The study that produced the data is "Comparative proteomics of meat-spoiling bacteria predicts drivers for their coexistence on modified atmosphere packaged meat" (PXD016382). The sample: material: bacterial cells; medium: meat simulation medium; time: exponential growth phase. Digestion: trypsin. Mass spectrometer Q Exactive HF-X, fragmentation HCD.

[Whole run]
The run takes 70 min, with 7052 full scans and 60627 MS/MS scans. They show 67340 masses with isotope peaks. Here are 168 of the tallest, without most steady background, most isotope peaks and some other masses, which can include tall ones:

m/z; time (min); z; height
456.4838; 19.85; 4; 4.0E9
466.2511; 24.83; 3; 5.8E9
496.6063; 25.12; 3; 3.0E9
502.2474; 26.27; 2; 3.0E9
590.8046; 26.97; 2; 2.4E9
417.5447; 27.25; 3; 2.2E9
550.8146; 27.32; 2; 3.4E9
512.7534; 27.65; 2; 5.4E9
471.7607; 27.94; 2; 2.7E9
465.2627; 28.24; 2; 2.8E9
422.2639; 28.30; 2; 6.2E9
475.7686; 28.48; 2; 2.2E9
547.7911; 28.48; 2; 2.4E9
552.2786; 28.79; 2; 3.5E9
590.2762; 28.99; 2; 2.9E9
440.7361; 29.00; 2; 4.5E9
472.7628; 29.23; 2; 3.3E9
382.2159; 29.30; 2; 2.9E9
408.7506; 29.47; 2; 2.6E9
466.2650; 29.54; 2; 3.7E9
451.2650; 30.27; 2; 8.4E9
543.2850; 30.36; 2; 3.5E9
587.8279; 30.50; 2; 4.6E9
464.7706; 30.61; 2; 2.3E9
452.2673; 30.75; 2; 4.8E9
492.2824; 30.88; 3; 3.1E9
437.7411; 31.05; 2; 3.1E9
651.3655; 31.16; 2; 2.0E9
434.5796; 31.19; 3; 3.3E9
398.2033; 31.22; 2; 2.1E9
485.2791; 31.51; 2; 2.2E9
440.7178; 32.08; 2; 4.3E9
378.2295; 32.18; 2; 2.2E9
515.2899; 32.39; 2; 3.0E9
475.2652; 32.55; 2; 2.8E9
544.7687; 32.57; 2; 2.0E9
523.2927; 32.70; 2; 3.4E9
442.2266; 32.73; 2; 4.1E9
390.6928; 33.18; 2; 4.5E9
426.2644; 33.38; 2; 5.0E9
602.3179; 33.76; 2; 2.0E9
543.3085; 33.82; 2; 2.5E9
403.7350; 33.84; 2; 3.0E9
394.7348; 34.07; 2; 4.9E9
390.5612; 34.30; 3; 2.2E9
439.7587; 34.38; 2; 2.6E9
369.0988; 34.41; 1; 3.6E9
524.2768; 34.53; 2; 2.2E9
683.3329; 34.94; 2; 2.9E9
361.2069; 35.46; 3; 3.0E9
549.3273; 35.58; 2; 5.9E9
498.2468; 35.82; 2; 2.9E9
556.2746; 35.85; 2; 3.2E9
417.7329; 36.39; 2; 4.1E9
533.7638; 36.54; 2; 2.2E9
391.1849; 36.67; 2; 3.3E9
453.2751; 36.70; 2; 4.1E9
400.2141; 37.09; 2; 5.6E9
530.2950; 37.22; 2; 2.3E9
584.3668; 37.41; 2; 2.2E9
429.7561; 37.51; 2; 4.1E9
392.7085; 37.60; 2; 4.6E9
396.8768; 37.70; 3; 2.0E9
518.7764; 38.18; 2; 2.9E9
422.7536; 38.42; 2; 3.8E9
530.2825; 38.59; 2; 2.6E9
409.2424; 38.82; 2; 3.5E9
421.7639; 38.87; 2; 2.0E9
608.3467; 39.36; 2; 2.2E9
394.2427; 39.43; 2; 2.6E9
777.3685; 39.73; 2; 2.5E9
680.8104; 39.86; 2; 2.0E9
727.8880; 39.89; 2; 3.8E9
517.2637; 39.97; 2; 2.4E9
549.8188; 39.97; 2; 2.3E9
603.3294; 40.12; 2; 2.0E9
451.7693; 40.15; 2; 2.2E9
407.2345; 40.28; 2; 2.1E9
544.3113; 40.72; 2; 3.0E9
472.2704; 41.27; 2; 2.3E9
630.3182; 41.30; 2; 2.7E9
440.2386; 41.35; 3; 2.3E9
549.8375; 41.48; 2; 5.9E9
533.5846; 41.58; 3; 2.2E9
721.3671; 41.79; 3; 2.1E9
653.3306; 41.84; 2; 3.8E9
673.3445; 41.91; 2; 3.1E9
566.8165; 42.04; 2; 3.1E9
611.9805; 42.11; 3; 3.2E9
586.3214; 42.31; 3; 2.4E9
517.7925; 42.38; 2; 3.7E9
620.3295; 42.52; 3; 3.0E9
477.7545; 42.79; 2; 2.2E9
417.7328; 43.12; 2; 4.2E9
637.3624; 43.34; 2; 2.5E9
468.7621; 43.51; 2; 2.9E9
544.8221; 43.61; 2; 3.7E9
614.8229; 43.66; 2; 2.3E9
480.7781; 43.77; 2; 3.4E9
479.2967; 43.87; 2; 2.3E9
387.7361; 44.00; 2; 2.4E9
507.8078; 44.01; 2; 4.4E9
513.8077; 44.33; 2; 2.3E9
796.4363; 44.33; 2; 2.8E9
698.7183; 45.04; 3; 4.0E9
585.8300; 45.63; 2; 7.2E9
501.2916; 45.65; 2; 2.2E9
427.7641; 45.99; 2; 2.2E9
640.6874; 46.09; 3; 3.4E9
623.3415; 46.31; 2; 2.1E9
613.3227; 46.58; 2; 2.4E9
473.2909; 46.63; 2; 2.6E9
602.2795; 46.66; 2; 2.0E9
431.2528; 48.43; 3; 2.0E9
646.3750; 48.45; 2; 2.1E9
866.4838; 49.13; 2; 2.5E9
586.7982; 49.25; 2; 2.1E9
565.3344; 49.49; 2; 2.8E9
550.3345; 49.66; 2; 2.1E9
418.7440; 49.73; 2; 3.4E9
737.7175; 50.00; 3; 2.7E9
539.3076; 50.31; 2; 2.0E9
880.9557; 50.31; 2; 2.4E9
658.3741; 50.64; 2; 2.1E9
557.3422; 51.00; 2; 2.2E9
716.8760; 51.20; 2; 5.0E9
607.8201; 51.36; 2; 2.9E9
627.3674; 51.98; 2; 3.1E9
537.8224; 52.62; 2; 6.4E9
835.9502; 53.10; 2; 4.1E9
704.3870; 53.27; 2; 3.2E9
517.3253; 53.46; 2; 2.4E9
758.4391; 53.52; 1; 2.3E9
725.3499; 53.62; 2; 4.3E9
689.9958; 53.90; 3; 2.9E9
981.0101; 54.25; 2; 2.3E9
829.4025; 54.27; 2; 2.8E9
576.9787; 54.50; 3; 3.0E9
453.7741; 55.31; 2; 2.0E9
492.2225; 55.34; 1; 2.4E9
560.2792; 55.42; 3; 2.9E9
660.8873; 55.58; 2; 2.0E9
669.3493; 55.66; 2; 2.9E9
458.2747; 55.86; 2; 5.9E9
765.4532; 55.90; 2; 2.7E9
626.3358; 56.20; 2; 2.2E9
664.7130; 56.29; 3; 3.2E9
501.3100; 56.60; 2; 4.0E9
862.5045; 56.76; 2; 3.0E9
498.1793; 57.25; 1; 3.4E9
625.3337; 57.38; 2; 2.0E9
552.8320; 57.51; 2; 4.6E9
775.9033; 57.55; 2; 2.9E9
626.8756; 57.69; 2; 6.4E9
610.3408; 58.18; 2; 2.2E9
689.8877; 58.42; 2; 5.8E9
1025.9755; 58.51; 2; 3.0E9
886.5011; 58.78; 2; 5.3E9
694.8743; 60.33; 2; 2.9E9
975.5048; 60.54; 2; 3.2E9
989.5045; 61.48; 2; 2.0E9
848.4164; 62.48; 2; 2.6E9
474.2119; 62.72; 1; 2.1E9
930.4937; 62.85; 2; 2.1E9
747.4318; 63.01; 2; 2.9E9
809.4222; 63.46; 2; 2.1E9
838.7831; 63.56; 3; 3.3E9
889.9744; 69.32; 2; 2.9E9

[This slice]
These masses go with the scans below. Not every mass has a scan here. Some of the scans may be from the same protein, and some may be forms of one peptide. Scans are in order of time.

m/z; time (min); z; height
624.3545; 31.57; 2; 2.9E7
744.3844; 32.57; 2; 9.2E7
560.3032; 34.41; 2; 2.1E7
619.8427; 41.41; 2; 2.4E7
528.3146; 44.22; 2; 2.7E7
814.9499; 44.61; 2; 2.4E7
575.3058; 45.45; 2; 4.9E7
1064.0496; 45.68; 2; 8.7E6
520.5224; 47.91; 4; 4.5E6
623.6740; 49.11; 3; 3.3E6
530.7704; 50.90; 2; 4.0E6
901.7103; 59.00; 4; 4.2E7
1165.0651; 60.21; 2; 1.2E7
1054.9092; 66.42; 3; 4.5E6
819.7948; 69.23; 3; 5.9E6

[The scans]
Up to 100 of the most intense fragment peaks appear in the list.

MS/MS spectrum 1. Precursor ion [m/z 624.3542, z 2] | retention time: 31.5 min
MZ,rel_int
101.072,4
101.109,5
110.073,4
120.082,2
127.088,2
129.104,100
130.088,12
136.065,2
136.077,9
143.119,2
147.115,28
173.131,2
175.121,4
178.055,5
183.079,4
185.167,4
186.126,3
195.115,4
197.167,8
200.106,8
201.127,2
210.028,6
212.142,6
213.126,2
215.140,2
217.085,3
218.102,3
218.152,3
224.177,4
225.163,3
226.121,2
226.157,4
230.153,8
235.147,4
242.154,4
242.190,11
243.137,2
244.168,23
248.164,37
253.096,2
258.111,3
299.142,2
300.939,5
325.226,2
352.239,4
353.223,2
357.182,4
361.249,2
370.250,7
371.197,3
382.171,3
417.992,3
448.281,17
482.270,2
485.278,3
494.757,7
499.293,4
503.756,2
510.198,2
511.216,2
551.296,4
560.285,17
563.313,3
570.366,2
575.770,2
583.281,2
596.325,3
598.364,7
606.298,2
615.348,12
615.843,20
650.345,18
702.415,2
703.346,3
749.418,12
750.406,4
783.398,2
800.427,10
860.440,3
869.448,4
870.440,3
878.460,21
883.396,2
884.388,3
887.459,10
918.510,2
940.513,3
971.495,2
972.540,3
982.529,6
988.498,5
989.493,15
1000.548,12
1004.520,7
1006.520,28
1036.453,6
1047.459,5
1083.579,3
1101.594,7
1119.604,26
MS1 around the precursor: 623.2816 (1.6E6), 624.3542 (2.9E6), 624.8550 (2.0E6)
ID: KLQEVSDSITK - confident
Source protein: YhgE/Pip domain-containing protein (KIJ07_01150, A0ABS7V1L0)
Peaks accounted for:
101.07 imm(Q)
101.11 a1
129.10 y1-18
130.09 y1-17
147.12 y1
173.13 int(SI-28)
201.13 int(SI)
215.14 int(IT)
224.18 b2-18
225.16 b2-17
230.15 y2-18
242.15 int(LQ)
242.19 b2
248.16 y2
258.11 int(QE)
352.24 b3-18
353.22 b3-17
357.18 int(QEV)
361.25 y3
370.25 b3
371.20 int(LQE)
448.28 y4
482.27 b4-17
494.76 y9-18^2
499.29 b4
551.30 b10^2
563.31 y5
570.37 a5
598.36 b5
615.35 precursor-18^2
615.84 precursor-17^2
650.35 y6
749.42 y7
783.40 b7-17
800.43 b7
860.44 y8-18
869.45 b8-18
870.44 b8-17
878.46 y8
887.46 b8
982.53 b9-18
989.49 y9-17
1000.55 b9
1006.52 y9
1083.58 b10-18
1101.59 b10
1119.60 y10

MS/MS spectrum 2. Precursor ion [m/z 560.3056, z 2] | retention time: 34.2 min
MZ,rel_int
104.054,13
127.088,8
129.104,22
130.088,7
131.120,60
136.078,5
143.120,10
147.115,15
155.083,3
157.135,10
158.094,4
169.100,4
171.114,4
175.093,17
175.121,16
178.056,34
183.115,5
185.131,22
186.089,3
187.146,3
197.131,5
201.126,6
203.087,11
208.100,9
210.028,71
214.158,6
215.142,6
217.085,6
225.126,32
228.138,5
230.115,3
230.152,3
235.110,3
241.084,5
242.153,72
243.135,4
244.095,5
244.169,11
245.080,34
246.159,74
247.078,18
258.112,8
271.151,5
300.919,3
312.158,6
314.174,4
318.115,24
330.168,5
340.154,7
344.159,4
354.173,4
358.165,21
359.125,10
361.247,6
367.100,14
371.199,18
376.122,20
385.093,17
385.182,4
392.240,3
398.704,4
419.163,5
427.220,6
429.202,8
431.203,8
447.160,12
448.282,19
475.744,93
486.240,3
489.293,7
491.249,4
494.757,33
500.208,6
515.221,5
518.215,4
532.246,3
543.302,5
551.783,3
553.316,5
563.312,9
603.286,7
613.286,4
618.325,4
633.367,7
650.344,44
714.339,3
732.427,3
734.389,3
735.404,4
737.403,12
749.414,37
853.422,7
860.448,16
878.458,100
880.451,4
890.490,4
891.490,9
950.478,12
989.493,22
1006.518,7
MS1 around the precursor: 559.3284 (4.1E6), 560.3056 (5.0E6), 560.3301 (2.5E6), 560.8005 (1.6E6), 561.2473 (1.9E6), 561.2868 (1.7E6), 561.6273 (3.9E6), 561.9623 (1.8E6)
Relative to scan 1, this peptide measures about 128.10 Da lighter. Recurring here: that scan's y1, y3, y4, y5, y6, y7, y8 and y9. Moved by the same mass: that scan's b3 to 242.15 (b2 here), b4 to 371.20 (b3 here).
ID: LQEVSDSITK - confident
Source protein: YhgE/Pip domain-containing protein (KIJ07_01150, A0ABS7V1L0)
Peaks accounted for:
129.10 y1-18
130.09 y1-17
147.12 y1
214.16 a2
225.13 b2-17
230.15 y2-18
242.15 b2
354.17 b3-17
361.25 y3
371.20 b3
448.28 y4
494.76 y9-18^2
563.31 y5
650.34 y6
749.41 y7
860.45 y8-18
878.46 y8
989.49 y9-17
1006.52 y9

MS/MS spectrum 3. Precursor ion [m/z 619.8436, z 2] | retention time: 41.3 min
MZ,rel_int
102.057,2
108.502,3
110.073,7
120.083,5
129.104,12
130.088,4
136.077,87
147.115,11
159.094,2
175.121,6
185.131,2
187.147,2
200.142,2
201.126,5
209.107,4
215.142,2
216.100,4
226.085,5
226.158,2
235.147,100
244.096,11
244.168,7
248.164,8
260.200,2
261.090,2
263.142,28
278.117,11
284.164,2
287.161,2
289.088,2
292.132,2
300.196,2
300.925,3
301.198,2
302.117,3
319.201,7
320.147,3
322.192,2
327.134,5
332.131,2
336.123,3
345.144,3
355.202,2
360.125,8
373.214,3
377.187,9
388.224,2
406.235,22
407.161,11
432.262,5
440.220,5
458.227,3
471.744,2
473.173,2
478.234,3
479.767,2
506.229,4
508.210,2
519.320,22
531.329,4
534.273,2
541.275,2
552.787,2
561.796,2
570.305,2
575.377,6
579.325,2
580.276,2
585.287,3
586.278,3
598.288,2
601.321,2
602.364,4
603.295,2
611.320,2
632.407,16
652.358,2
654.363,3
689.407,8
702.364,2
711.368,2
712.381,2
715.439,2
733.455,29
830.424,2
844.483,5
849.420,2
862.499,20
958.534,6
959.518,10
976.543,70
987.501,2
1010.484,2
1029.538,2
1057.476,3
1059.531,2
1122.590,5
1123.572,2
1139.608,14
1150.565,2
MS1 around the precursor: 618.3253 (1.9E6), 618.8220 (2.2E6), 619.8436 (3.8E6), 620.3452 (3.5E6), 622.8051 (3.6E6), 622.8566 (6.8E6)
ID: VYNETILSATK - confident
Source protein: YhgE/Pip domain-containing protein (KIJ07_01150, A0ABS7V1L0)
Peaks accounted for:
102.06 imm(E)
129.10 y1-18
130.09 y1-17
136.08 imm(Y)
147.12 y1
187.15 int(TI-28)
201.13 int(LS)
215.14 int(TI)
216.10 int(NE-28)
226.09 int(NE-18)
235.15 a2
244.10 int(NE)
248.16 y2
263.14 b2
278.12 int(YN)
319.20 y3
327.13 int(NET-18)
345.14 int(NET)
373.21 int(LSAT)
377.19 b3
388.22 y4-18
406.24 y4
407.16 int(YNE)
458.23 int(NETI)
478.23 a4
479.77 y9-18^2
506.23 b4
508.21 int(YNET)
519.32 y5
561.80 y10-17^2
570.31 y10^2
632.41 y6
715.44 y7-18
733.46 y7
844.48 y8-18
862.50 y8
958.53 y9-18
959.52 y9-17
976.54 y9
1122.59 y10-17
1139.61 y10

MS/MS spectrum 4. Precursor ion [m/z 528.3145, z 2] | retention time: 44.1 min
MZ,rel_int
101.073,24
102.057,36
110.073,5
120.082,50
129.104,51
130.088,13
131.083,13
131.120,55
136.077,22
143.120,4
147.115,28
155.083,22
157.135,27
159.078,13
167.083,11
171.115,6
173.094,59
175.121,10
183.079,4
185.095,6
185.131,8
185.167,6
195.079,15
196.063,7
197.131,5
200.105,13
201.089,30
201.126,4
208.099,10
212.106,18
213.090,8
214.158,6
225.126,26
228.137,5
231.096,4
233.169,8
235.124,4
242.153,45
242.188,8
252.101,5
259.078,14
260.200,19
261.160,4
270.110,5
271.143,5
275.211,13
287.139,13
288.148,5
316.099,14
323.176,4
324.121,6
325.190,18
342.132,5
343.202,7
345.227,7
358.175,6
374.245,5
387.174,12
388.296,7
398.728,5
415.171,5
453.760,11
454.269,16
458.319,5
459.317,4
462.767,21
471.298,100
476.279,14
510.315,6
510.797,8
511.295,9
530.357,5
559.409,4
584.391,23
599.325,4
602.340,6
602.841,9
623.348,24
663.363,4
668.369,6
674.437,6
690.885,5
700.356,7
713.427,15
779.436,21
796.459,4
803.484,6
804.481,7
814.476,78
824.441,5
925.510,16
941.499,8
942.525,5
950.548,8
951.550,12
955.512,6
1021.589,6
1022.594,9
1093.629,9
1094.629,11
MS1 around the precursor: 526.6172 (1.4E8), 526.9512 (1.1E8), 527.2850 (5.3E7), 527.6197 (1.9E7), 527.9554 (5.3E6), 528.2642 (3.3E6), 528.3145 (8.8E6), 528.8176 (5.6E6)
ID: LQTELPNLK - confident
Source protein: YhgE/Pip domain-containing protein (KIJ07_01150, A0ABS7V1L0)
Peaks accounted for:
101.07 imm(Q)
102.06 imm(E)
129.10 y1-18
130.09 y1-17
147.12 y1
214.16 a2
225.13 b2-17
242.15 b2
242.19 y2-18
260.20 y2
325.19 b3-18
343.20 b3
374.25 y3
454.27 y4-17
462.77 y8-18^2
471.30 y4
713.43 y6
796.46 y7-18
814.48 y7
925.51 y8-17

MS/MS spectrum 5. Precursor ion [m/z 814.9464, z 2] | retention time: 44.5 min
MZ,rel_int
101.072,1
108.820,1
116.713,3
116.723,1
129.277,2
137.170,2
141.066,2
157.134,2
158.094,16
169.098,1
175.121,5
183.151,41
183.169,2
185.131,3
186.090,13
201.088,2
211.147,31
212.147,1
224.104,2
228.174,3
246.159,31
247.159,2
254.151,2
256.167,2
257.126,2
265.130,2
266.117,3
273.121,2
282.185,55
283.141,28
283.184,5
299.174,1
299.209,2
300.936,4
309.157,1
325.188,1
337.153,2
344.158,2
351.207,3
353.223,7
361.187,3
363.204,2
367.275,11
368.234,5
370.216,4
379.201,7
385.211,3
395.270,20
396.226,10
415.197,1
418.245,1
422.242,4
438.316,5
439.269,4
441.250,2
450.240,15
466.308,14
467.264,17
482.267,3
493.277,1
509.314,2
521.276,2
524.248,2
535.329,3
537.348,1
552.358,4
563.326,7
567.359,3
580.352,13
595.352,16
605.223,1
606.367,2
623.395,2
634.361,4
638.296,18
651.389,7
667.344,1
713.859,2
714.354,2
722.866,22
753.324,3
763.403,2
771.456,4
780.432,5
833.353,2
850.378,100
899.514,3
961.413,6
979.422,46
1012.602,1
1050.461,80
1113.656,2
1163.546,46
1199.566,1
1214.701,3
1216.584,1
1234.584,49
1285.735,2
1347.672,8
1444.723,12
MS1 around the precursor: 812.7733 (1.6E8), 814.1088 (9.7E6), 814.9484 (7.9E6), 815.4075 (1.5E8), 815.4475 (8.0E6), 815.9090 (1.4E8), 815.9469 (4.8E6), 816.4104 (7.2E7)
ID: SGQAATTLQGQLGQIR - fairly confident
Source protein: YhgE/Pip domain-containing protein (KIJ07_01150, A0ABS7V1L0)
Peaks accounted for:
101.07 imm(Q)
158.09 y1-17
175.12 y1
273.12 b3
344.16 b4
415.20 b5
634.36 y12-18^2
771.46 y7
899.51 y8
1012.60 y9
1113.66 y10
1214.70 y11
1285.74 y12
Probable co-eluting peptide: NAPIALAEPDNYDAR (2+, m/z 815.41): b2 186.09, y2 246.16, b3 283.14, y3 361.19, b4 396.23, b5 467.26, y4 524.25, b6 580.35, y5 638.30, b7 651.39, y6 753.32, b8 780.43, y7 850.38, y8 979.42, y9 1050.46, y10 1163.55, y11 1234.58, y12 1347.67, y13 1444.72

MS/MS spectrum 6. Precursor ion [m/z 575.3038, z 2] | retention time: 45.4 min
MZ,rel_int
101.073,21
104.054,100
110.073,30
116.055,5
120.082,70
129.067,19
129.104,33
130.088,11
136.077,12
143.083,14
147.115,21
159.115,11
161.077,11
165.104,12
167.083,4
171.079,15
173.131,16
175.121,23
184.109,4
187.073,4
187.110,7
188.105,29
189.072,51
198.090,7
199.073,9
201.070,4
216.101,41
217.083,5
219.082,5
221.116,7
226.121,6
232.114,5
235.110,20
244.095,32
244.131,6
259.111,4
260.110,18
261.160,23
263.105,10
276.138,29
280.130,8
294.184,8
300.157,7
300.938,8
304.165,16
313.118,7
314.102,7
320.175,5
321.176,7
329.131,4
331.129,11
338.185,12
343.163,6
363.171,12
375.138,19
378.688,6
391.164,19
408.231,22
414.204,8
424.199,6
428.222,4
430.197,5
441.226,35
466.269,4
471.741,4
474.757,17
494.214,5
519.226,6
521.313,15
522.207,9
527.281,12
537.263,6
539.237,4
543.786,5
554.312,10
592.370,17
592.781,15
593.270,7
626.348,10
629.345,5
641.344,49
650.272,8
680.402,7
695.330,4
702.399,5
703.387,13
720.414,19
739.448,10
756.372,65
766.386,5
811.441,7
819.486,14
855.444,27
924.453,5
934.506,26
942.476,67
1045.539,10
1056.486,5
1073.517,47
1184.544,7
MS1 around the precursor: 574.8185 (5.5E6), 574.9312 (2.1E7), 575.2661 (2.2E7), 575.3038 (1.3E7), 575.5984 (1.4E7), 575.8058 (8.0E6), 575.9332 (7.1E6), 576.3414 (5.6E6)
ID: NTDVQALFNK - confident
Source protein: Demethylmenaquinone methyltransferase (ubiE, A0AB35FW76)
Peaks accounted for:
101.07 imm(Q)
120.08 imm(F)
129.10 y1-18
130.09 y1-17
147.12 y1
188.11 a2
198.09 b2-18
199.07 b2-17
216.10 b2
244.13 y2-17
261.16 y2
313.12 b3-18
314.10 b3-17
331.13 b3
343.16 int(DVQ)
408.23 y3
414.20 int(DVQA)
430.20 b4
521.31 y4
703.39 y6-17
720.41 y6
819.49 y7
934.51 y8
Probable co-eluting peptide: MGADFQMSVDSIHER (3+, m/z 574.93): y1 175.12, b2 189.07, b3 260.11, y2 304.17, b4 375.14, y3 441.23, b5 522.21, y4 554.31, y5 641.34, b6 650.27, y6 756.37, y7 855.44, y8 942.48, y9 1073.52

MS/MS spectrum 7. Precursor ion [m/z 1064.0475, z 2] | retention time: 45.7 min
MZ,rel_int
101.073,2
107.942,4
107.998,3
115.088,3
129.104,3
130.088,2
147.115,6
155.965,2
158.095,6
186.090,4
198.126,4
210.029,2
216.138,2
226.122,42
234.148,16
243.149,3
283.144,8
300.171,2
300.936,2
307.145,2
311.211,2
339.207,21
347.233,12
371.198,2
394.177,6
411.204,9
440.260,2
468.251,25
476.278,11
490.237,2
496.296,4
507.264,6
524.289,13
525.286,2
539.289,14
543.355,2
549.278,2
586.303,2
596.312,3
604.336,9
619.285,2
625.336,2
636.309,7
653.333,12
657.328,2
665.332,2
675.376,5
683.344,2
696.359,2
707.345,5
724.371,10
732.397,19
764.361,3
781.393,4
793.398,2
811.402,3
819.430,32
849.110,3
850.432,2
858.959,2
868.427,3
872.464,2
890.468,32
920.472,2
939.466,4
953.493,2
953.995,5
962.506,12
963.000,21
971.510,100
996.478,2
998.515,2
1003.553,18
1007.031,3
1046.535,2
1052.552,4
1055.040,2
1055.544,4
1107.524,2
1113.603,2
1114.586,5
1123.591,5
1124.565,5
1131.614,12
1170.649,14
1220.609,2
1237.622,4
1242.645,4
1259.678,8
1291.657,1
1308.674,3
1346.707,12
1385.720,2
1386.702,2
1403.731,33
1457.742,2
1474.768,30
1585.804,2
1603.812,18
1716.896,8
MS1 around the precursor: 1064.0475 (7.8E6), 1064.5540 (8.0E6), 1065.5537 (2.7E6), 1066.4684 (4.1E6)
ID: NAPQLEAGSQQLASGAQELSK - confident
Source protein: YhgE/Pip domain-containing protein (KIJ07_01150, A0ABS7V1L0)
Peaks accounted for:
101.07 imm(Q)
129.10 y1-18
130.09 y1-17
147.12 y1
158.10 a2
186.09 b2
198.13 int(PQ-28)
216.14 y2-18
226.12 int(PQ)
234.15 y2
283.14 b3
339.21 int(PQL)
347.23 y3
371.20 int(QLE)
394.18 b4-17
411.20 b4
468.25 int(PQLE)
476.28 y4
496.30 a5
507.26 b5-17
524.29 b5
539.29 int(PQLEA)
596.31 int(PQLEAG)
604.34 y5
625.34 a6
636.31 b6-17
653.33 b6
675.38 y6
707.35 b7-17
724.37 b7
732.40 y7
764.36 b8-17
781.39 b8
793.40 y16-18^2
819.43 y8
850.43 y17-17^2
858.96 y17^2
868.43 b9
872.46 y9-18
890.47 y9
962.51 y19-18^2
963.00 y19-17^2
971.51 y19^2
996.48 b10
998.52 y20-17^2
1003.55 y10
1007.03 y20^2
1055.04 precursor-18^2
1055.54 precursor-17^2
1107.52 b11-17
1113.60 y11-18
1114.59 y11-17
1131.61 y11
1220.61 b12-17
1237.62 b12
1242.65 y12-17
1259.68 y12
1308.67 b13
1346.71 y13
1385.72 y14-18
1386.70 y14-17
1403.73 y14
1457.74 y15-17
1474.77 y15
1585.80 y16-18
1603.81 y16
1716.90 y17

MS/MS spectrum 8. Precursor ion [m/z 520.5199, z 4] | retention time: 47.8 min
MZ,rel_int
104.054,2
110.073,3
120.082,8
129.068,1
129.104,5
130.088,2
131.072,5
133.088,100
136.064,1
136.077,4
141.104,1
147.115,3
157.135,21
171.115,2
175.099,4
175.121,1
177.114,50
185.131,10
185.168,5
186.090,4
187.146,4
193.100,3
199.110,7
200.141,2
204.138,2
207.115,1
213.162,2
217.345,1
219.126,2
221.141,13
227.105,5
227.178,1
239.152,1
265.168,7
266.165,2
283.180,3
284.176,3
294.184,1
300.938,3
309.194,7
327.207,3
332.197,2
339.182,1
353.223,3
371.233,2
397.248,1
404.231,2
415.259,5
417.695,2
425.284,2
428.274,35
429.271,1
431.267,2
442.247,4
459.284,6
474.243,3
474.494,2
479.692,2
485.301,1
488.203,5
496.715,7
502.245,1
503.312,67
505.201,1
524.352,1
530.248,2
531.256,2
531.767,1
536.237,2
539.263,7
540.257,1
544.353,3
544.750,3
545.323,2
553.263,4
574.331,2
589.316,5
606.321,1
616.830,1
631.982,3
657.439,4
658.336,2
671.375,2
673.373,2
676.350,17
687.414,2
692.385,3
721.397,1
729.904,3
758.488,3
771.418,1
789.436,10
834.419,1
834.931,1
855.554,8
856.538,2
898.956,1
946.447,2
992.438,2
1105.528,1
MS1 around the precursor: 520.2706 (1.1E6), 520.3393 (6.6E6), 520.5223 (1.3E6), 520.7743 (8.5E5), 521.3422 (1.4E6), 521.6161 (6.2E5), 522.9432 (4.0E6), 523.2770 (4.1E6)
ID: IAPEYDKMNNIISFGTHK with an M+1 precursor - leaning; alternatively IAPEYDKMNN(deam)IISFGTHK - doubtful; alternatively IAPEYDKMN(deam)NIISFGTHK - doubtful
Source protein: Demethylmenaquinone methyltransferase (ubiE, A0AB35FW76)
Fragments explained for the leading candidate:
104.05 imm(M)
110.07 imm(H)
120.08 imm(F)
129.10 y1-18
130.09 y1-17
136.08 imm(Y)
147.12 y1
157.14 a2
185.13 b2
266.17 y2-18
284.18 y2
442.25 y4
474.24 y16^4
474.49 y16^4 isotope
589.32 y5
631.98 y16^3
658.34 y6-18
676.35 y6
771.42 y7-18
789.44 y7
834.42 y14^2
898.96 y15^2

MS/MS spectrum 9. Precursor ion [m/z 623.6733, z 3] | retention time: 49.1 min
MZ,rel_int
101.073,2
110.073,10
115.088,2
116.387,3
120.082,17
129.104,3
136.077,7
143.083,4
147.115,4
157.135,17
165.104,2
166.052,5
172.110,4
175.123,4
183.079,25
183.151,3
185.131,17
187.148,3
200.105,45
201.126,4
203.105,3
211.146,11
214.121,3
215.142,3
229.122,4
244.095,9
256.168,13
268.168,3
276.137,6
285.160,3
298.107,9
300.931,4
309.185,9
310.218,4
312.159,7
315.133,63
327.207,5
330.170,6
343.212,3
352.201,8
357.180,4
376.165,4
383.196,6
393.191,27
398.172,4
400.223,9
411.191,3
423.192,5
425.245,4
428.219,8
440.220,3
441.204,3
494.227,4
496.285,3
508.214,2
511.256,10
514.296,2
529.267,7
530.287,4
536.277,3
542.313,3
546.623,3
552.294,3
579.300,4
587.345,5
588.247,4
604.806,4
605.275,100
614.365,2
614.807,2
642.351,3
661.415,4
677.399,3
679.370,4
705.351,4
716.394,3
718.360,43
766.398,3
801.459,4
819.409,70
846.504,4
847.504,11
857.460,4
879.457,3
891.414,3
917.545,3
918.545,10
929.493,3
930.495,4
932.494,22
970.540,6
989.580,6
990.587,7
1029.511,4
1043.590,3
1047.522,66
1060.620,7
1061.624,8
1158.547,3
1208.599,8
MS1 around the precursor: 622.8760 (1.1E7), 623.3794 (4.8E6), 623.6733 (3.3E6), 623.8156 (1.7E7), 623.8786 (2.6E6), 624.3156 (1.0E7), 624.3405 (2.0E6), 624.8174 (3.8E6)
ID: TIHPLVPMTYSVHAFR - fairly confident
Source protein: YhgE/Pip domain-containing protein (KIJ07_01150, A0ABS7V1L0)
Peaks accounted for:
110.07 imm(H)
120.08 imm(F)
136.08 imm(Y)
175.12 y1
187.15 a2
215.14 b2
352.20 b3
530.29 y4
552.29 y14^3
604.81 y10^2
661.42 b6
716.39 y6
819.41 y14-17^2
879.46 y7
1208.60 y10
Probable co-eluting peptide: ALAAAGLEVTSIK (2+, m/z 622.37): y1 147.12, b2 185.13, b3 256.17, b4 327.21, y8 846.50, y9 917.55

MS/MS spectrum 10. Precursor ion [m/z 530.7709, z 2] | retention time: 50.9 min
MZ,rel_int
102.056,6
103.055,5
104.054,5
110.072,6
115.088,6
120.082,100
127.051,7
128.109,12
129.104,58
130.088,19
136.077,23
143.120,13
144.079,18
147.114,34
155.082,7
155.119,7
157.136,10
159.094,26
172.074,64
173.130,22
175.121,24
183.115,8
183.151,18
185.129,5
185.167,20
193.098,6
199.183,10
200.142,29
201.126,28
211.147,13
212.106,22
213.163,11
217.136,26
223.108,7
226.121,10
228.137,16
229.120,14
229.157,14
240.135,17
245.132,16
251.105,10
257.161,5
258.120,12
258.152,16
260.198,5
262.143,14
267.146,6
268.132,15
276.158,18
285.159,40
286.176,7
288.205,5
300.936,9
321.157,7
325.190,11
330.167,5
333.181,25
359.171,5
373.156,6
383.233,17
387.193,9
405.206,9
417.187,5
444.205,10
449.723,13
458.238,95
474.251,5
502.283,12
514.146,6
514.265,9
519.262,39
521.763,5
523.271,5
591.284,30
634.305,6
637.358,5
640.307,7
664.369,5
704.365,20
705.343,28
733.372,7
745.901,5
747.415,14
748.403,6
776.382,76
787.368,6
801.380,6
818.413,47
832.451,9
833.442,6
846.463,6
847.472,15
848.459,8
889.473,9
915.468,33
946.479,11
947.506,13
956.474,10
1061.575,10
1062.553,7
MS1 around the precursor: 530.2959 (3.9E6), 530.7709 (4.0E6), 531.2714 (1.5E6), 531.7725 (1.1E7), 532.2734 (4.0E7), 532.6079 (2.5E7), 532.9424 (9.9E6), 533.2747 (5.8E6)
ID: NGIAWWADK - confident
Source protein: YhgE/Pip domain-containing protein (KIJ07_01150, A0ABS7V1L0)
Peaks accounted for:
129.10 y1-18
130.09 y1-17
144.08 a2
147.11 y1
159.09 imm(W)
172.07 b2
257.16 a3
262.14 y2
267.15 b3-18
268.13 b3-17
285.16 b3
333.18 y3
373.16 int(WAD)
444.21 int(AWW)
519.26 y4
521.76 precursor-18^2
705.34 y5
776.38 y6
889.47 y7

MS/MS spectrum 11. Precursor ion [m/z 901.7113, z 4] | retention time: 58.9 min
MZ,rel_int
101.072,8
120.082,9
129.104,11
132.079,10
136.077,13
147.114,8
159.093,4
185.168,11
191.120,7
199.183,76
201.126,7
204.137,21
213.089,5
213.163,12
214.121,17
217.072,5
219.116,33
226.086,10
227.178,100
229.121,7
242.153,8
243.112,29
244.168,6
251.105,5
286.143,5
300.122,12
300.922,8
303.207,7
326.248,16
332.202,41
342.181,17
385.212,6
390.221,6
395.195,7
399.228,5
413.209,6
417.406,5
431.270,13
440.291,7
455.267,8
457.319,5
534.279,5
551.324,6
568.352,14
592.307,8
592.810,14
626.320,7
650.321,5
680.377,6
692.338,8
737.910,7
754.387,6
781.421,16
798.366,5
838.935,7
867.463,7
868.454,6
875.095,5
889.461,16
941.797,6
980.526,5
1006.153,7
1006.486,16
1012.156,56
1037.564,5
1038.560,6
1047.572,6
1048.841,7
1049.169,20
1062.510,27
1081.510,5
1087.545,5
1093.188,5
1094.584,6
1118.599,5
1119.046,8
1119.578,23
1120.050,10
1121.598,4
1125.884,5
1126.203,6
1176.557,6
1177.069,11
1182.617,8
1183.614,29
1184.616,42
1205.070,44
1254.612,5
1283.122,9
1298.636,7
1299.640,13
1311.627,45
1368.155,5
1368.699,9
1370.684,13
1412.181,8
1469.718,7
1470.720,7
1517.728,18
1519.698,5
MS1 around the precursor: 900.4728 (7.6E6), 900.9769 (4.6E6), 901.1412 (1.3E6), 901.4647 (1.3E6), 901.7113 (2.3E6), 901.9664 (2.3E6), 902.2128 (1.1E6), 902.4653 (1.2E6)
ID: unidentified

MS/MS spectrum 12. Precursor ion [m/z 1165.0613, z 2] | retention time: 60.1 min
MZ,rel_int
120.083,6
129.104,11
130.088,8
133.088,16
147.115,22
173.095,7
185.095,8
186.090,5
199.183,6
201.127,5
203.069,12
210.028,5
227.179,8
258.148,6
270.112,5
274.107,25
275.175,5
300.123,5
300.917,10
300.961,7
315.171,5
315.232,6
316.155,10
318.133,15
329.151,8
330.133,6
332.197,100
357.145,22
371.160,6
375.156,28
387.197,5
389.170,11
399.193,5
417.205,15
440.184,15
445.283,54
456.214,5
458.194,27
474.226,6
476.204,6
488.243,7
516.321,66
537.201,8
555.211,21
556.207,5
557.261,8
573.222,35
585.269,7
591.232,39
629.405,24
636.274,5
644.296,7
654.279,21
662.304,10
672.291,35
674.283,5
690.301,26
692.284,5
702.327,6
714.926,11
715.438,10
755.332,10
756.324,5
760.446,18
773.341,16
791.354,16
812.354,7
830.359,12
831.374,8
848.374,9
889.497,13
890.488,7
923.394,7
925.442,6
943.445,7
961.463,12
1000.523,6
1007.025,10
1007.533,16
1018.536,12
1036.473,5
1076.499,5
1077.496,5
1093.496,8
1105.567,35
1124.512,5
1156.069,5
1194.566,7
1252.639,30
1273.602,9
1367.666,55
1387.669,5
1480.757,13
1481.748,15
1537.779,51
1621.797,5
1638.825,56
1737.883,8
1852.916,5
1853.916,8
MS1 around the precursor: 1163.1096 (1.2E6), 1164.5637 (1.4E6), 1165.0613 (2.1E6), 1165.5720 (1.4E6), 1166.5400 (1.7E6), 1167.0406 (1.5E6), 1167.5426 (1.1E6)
ID: SDATTDVTGLDFSEEMLAIGQK with an M+1 precursor - confident
Source protein: Demethylmenaquinone methyltransferase (ubiE, A0AB35FW76)
Peaks accounted for:
120.08 imm(F)
129.10 y1-18
130.09 y1-17
147.12 y1
173.10 int(AT)
186.09 int(GQ)
201.13 int(VT)
203.07 b2
258.15 y2-17
274.11 b3
275.18 y2
300.12 int(TTD-18)
315.17 y3-17
316.16 int(TDV)
318.13 int(TTD)
332.20 y3
357.15 b4-18
375.16 b4
389.17 int(DATT)
417.21 int(TTDV)
445.28 y4
458.19 b5-18
476.20 b5
516.32 y5
573.22 b6-18
591.23 b6
629.41 y6
662.30 a7
672.29 b7-18
690.30 b7
760.45 y7
773.34 b8-18
791.35 b8
830.36 b9-18
848.37 b9
889.50 y8
943.45 b10-18
961.46 b10
1000.52 y9-18
1018.54 y9
1105.57 y10
1252.64 y11
1367.67 y12
1480.76 y13
1481.75 y13 isotope
1537.78 y14
1621.80 y15-17
1638.83 y15
1737.88 y16
1852.92 y17
1853.92 y17 isotope

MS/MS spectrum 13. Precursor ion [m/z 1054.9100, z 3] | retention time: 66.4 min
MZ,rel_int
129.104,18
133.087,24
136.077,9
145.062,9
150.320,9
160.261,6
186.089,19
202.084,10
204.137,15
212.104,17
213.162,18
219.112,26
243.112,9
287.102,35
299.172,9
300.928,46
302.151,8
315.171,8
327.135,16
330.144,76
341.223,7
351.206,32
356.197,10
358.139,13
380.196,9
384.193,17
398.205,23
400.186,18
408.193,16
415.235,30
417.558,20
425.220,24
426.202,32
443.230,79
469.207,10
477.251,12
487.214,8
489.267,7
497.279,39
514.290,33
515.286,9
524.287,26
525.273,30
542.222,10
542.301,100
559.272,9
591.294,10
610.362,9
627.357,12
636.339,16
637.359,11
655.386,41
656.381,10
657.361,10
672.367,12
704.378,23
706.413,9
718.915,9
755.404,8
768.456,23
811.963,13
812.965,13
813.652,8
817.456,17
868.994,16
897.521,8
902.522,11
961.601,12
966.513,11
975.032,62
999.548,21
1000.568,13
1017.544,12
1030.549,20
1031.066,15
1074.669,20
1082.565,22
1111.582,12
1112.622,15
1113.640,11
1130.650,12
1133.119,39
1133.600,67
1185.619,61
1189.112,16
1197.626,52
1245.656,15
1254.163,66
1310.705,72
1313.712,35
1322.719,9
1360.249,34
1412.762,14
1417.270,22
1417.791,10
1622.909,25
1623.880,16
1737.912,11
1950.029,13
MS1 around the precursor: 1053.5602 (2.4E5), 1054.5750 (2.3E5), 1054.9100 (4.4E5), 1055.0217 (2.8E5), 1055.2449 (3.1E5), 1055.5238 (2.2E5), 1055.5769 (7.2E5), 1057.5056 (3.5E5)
ID: SGGQLVILETSQPDNPLVKPFWQLYFGK with an M+1 precursor - confident
Source protein: Demethylmenaquinone methyltransferase (ubiE, A0AB35FW76)
Peaks accounted for:
129.10 y1-18
136.08 imm(Y)
145.06 b2
186.09 int(GQ)
202.08 b3
204.14 y2
212.10 int(NP)
213.16 int(LV)
243.11 int(GGQ)
299.17 int(GQL)
302.15 a4
327.14 int(PDN)
330.14 b4
341.22 int(QLV)
351.21 y3
356.20 int(GGQL)
415.24 a5
425.22 b5-18
426.20 b5-17
443.23 b5
524.29 b6-18
525.27 b6-17
542.30 b6
559.27 int(PFWQ)
591.29 int(WQLY)
627.36 y5
636.34 int(PDNPLV)
655.39 b7
657.36 y10^2
755.40 y6
768.46 b8
811.96 y13^2
868.99 y14^2
897.52 b9
966.51 y16-17^2
975.03 y16^2
1030.55 y17-17^2
1082.57 y18^2
1133.12 y19^2
1185.62 y9
1189.11 y20-17^2
1197.63 y20^2
1245.66 y21-17^2
1254.16 y21^2
1310.71 b13
1313.71 y10
1360.25 y23^2
1412.76 y11
1622.91 y13

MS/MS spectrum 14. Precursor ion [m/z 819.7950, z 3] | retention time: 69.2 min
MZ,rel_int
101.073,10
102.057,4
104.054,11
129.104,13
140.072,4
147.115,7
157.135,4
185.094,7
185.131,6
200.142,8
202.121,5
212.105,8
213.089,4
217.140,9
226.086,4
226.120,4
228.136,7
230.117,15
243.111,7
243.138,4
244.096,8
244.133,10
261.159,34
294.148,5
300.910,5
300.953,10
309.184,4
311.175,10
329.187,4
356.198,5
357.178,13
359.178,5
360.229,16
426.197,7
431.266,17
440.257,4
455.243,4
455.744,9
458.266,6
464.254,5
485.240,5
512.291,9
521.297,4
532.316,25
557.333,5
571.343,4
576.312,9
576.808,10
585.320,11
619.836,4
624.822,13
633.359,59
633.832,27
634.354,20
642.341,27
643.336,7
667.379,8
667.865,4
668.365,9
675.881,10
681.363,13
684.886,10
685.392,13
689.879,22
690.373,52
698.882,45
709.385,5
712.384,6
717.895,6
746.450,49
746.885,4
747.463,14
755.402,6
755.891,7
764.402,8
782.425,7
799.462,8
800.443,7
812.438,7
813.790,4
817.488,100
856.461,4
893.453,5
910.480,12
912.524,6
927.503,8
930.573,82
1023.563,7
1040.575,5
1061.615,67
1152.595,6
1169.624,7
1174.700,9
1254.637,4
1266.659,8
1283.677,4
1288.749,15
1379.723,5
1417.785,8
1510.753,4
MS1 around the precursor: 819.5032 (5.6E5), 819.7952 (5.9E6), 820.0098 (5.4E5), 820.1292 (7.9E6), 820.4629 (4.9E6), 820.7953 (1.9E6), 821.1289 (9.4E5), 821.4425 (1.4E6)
ID: QTVDKLNQLENLMIALTTAVNK - confident
Source protein: YhgE/Pip domain-containing protein (KIJ07_01150, A0ABS7V1L0)
Peaks accounted for:
101.07 a1
102.06 imm(E)
104.05 imm(M)
129.10 y1-18
147.12 y1
157.14 int(IA-28)
185.13 int(IA)
200.14 int(LN-28)
202.12 a2
212.11 b2-18
213.09 b2-17
226.09 int(EN-18)
228.14 int(LN)
230.12 b2
243.11 int(NQ)
243.14 int(LE)
244.10 int(EN)
244.13 y2-17
261.16 y2
311.18 b3-18
329.19 b3
356.20 int(LNQ)
357.18 int(LEN)
359.18 int(NLM)
360.23 y3
426.20 b4-18
431.27 y4
455.24 b8-18^2
455.74 b8-17^2
464.25 b8^2
485.24 int(NQLE)
532.32 y5
576.31 b10-18^2
576.81 b10-17^2
585.32 b10^2
633.36 y6
633.83 b11-17^2
642.34 b11^2
667.38 b6-18
668.37 b6-17
685.39 b6
689.88 b12-18^2
690.37 b12-17^2
698.88 b12^2
746.45 y7
755.40 b13-18^2
755.89 b13-17^2
764.40 b13^2
812.44 b14-17^2
813.79 precursor-18^3
817.49 y8
856.46 b15^2
910.48 b8-17
927.50 b8
930.57 y9
1023.56 b9-17
1040.58 b9
1061.62 y10
1152.60 b10-17
1169.62 b10
1174.70 y11
1266.66 b11-17
1283.68 b11
1288.75 y12
1379.72 b12-17
1417.79 y13

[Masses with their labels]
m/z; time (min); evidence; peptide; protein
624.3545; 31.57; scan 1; KLQEVSDSITK; YhgE/Pip domain-containing protein (A0ABS7V1L0)
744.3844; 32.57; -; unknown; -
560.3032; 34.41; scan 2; LQEVSDSITK; YhgE/Pip domain-containing protein (A0ABS7V1L0)
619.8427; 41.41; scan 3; VYNETILSATK; YhgE/Pip domain-containing protein (A0ABS7V1L0)
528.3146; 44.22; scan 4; LQTELPNLK; YhgE/Pip domain-containing protein (A0ABS7V1L0)
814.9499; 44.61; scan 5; SGQAATTLQGQLGQIR; YhgE/Pip domain-containing protein (A0ABS7V1L0)
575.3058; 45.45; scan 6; NTDVQALFNK; ubiE
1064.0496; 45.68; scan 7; NAPQLEAGSQQLASGAQELSK; YhgE/Pip domain-containing protein (A0ABS7V1L0)
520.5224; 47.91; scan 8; IAPEYDKMNNIISFGTHK with an M+1 precursor (uncertain); ubiE
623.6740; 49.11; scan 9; TIHPLVPMTYSVHAFR; YhgE/Pip domain-containing protein (A0ABS7V1L0)
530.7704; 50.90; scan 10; NGIAWWADK; YhgE/Pip domain-containing protein (A0ABS7V1L0)
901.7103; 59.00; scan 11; unknown; -
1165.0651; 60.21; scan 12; SDATTDVTGLDFSEEMLAIGQK with an M+1 precursor; ubiE
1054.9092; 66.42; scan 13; SGGQLVILETSQPDNPLVKPFWQLYFGK with an M+1 precursor; ubiE
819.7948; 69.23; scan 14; QTVDKLNQLENLMIALTTAVNK; YhgE/Pip domain-containing protein (A0ABS7V1L0)

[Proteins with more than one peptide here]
- Scans 1, 2, 3, 4, 5, 7, 9, 10 and 14: 9 peptides of YhgE/Pip domain-containing protein (KIJ07_01150, A0ABS7V1L0). These scans cover residues 164-174, 263-294, 300-321, 392-407, 416-424, 630-638 and 727-742 of its 786 residues.
- Scans 6, 8, 12 and 13: 4 peptides of Demethylmenaquinone methyltransferase (ubiE, A0AB35FW76). These scans cover residues 7-34, 70-91 and 147-174 of its 236 residues.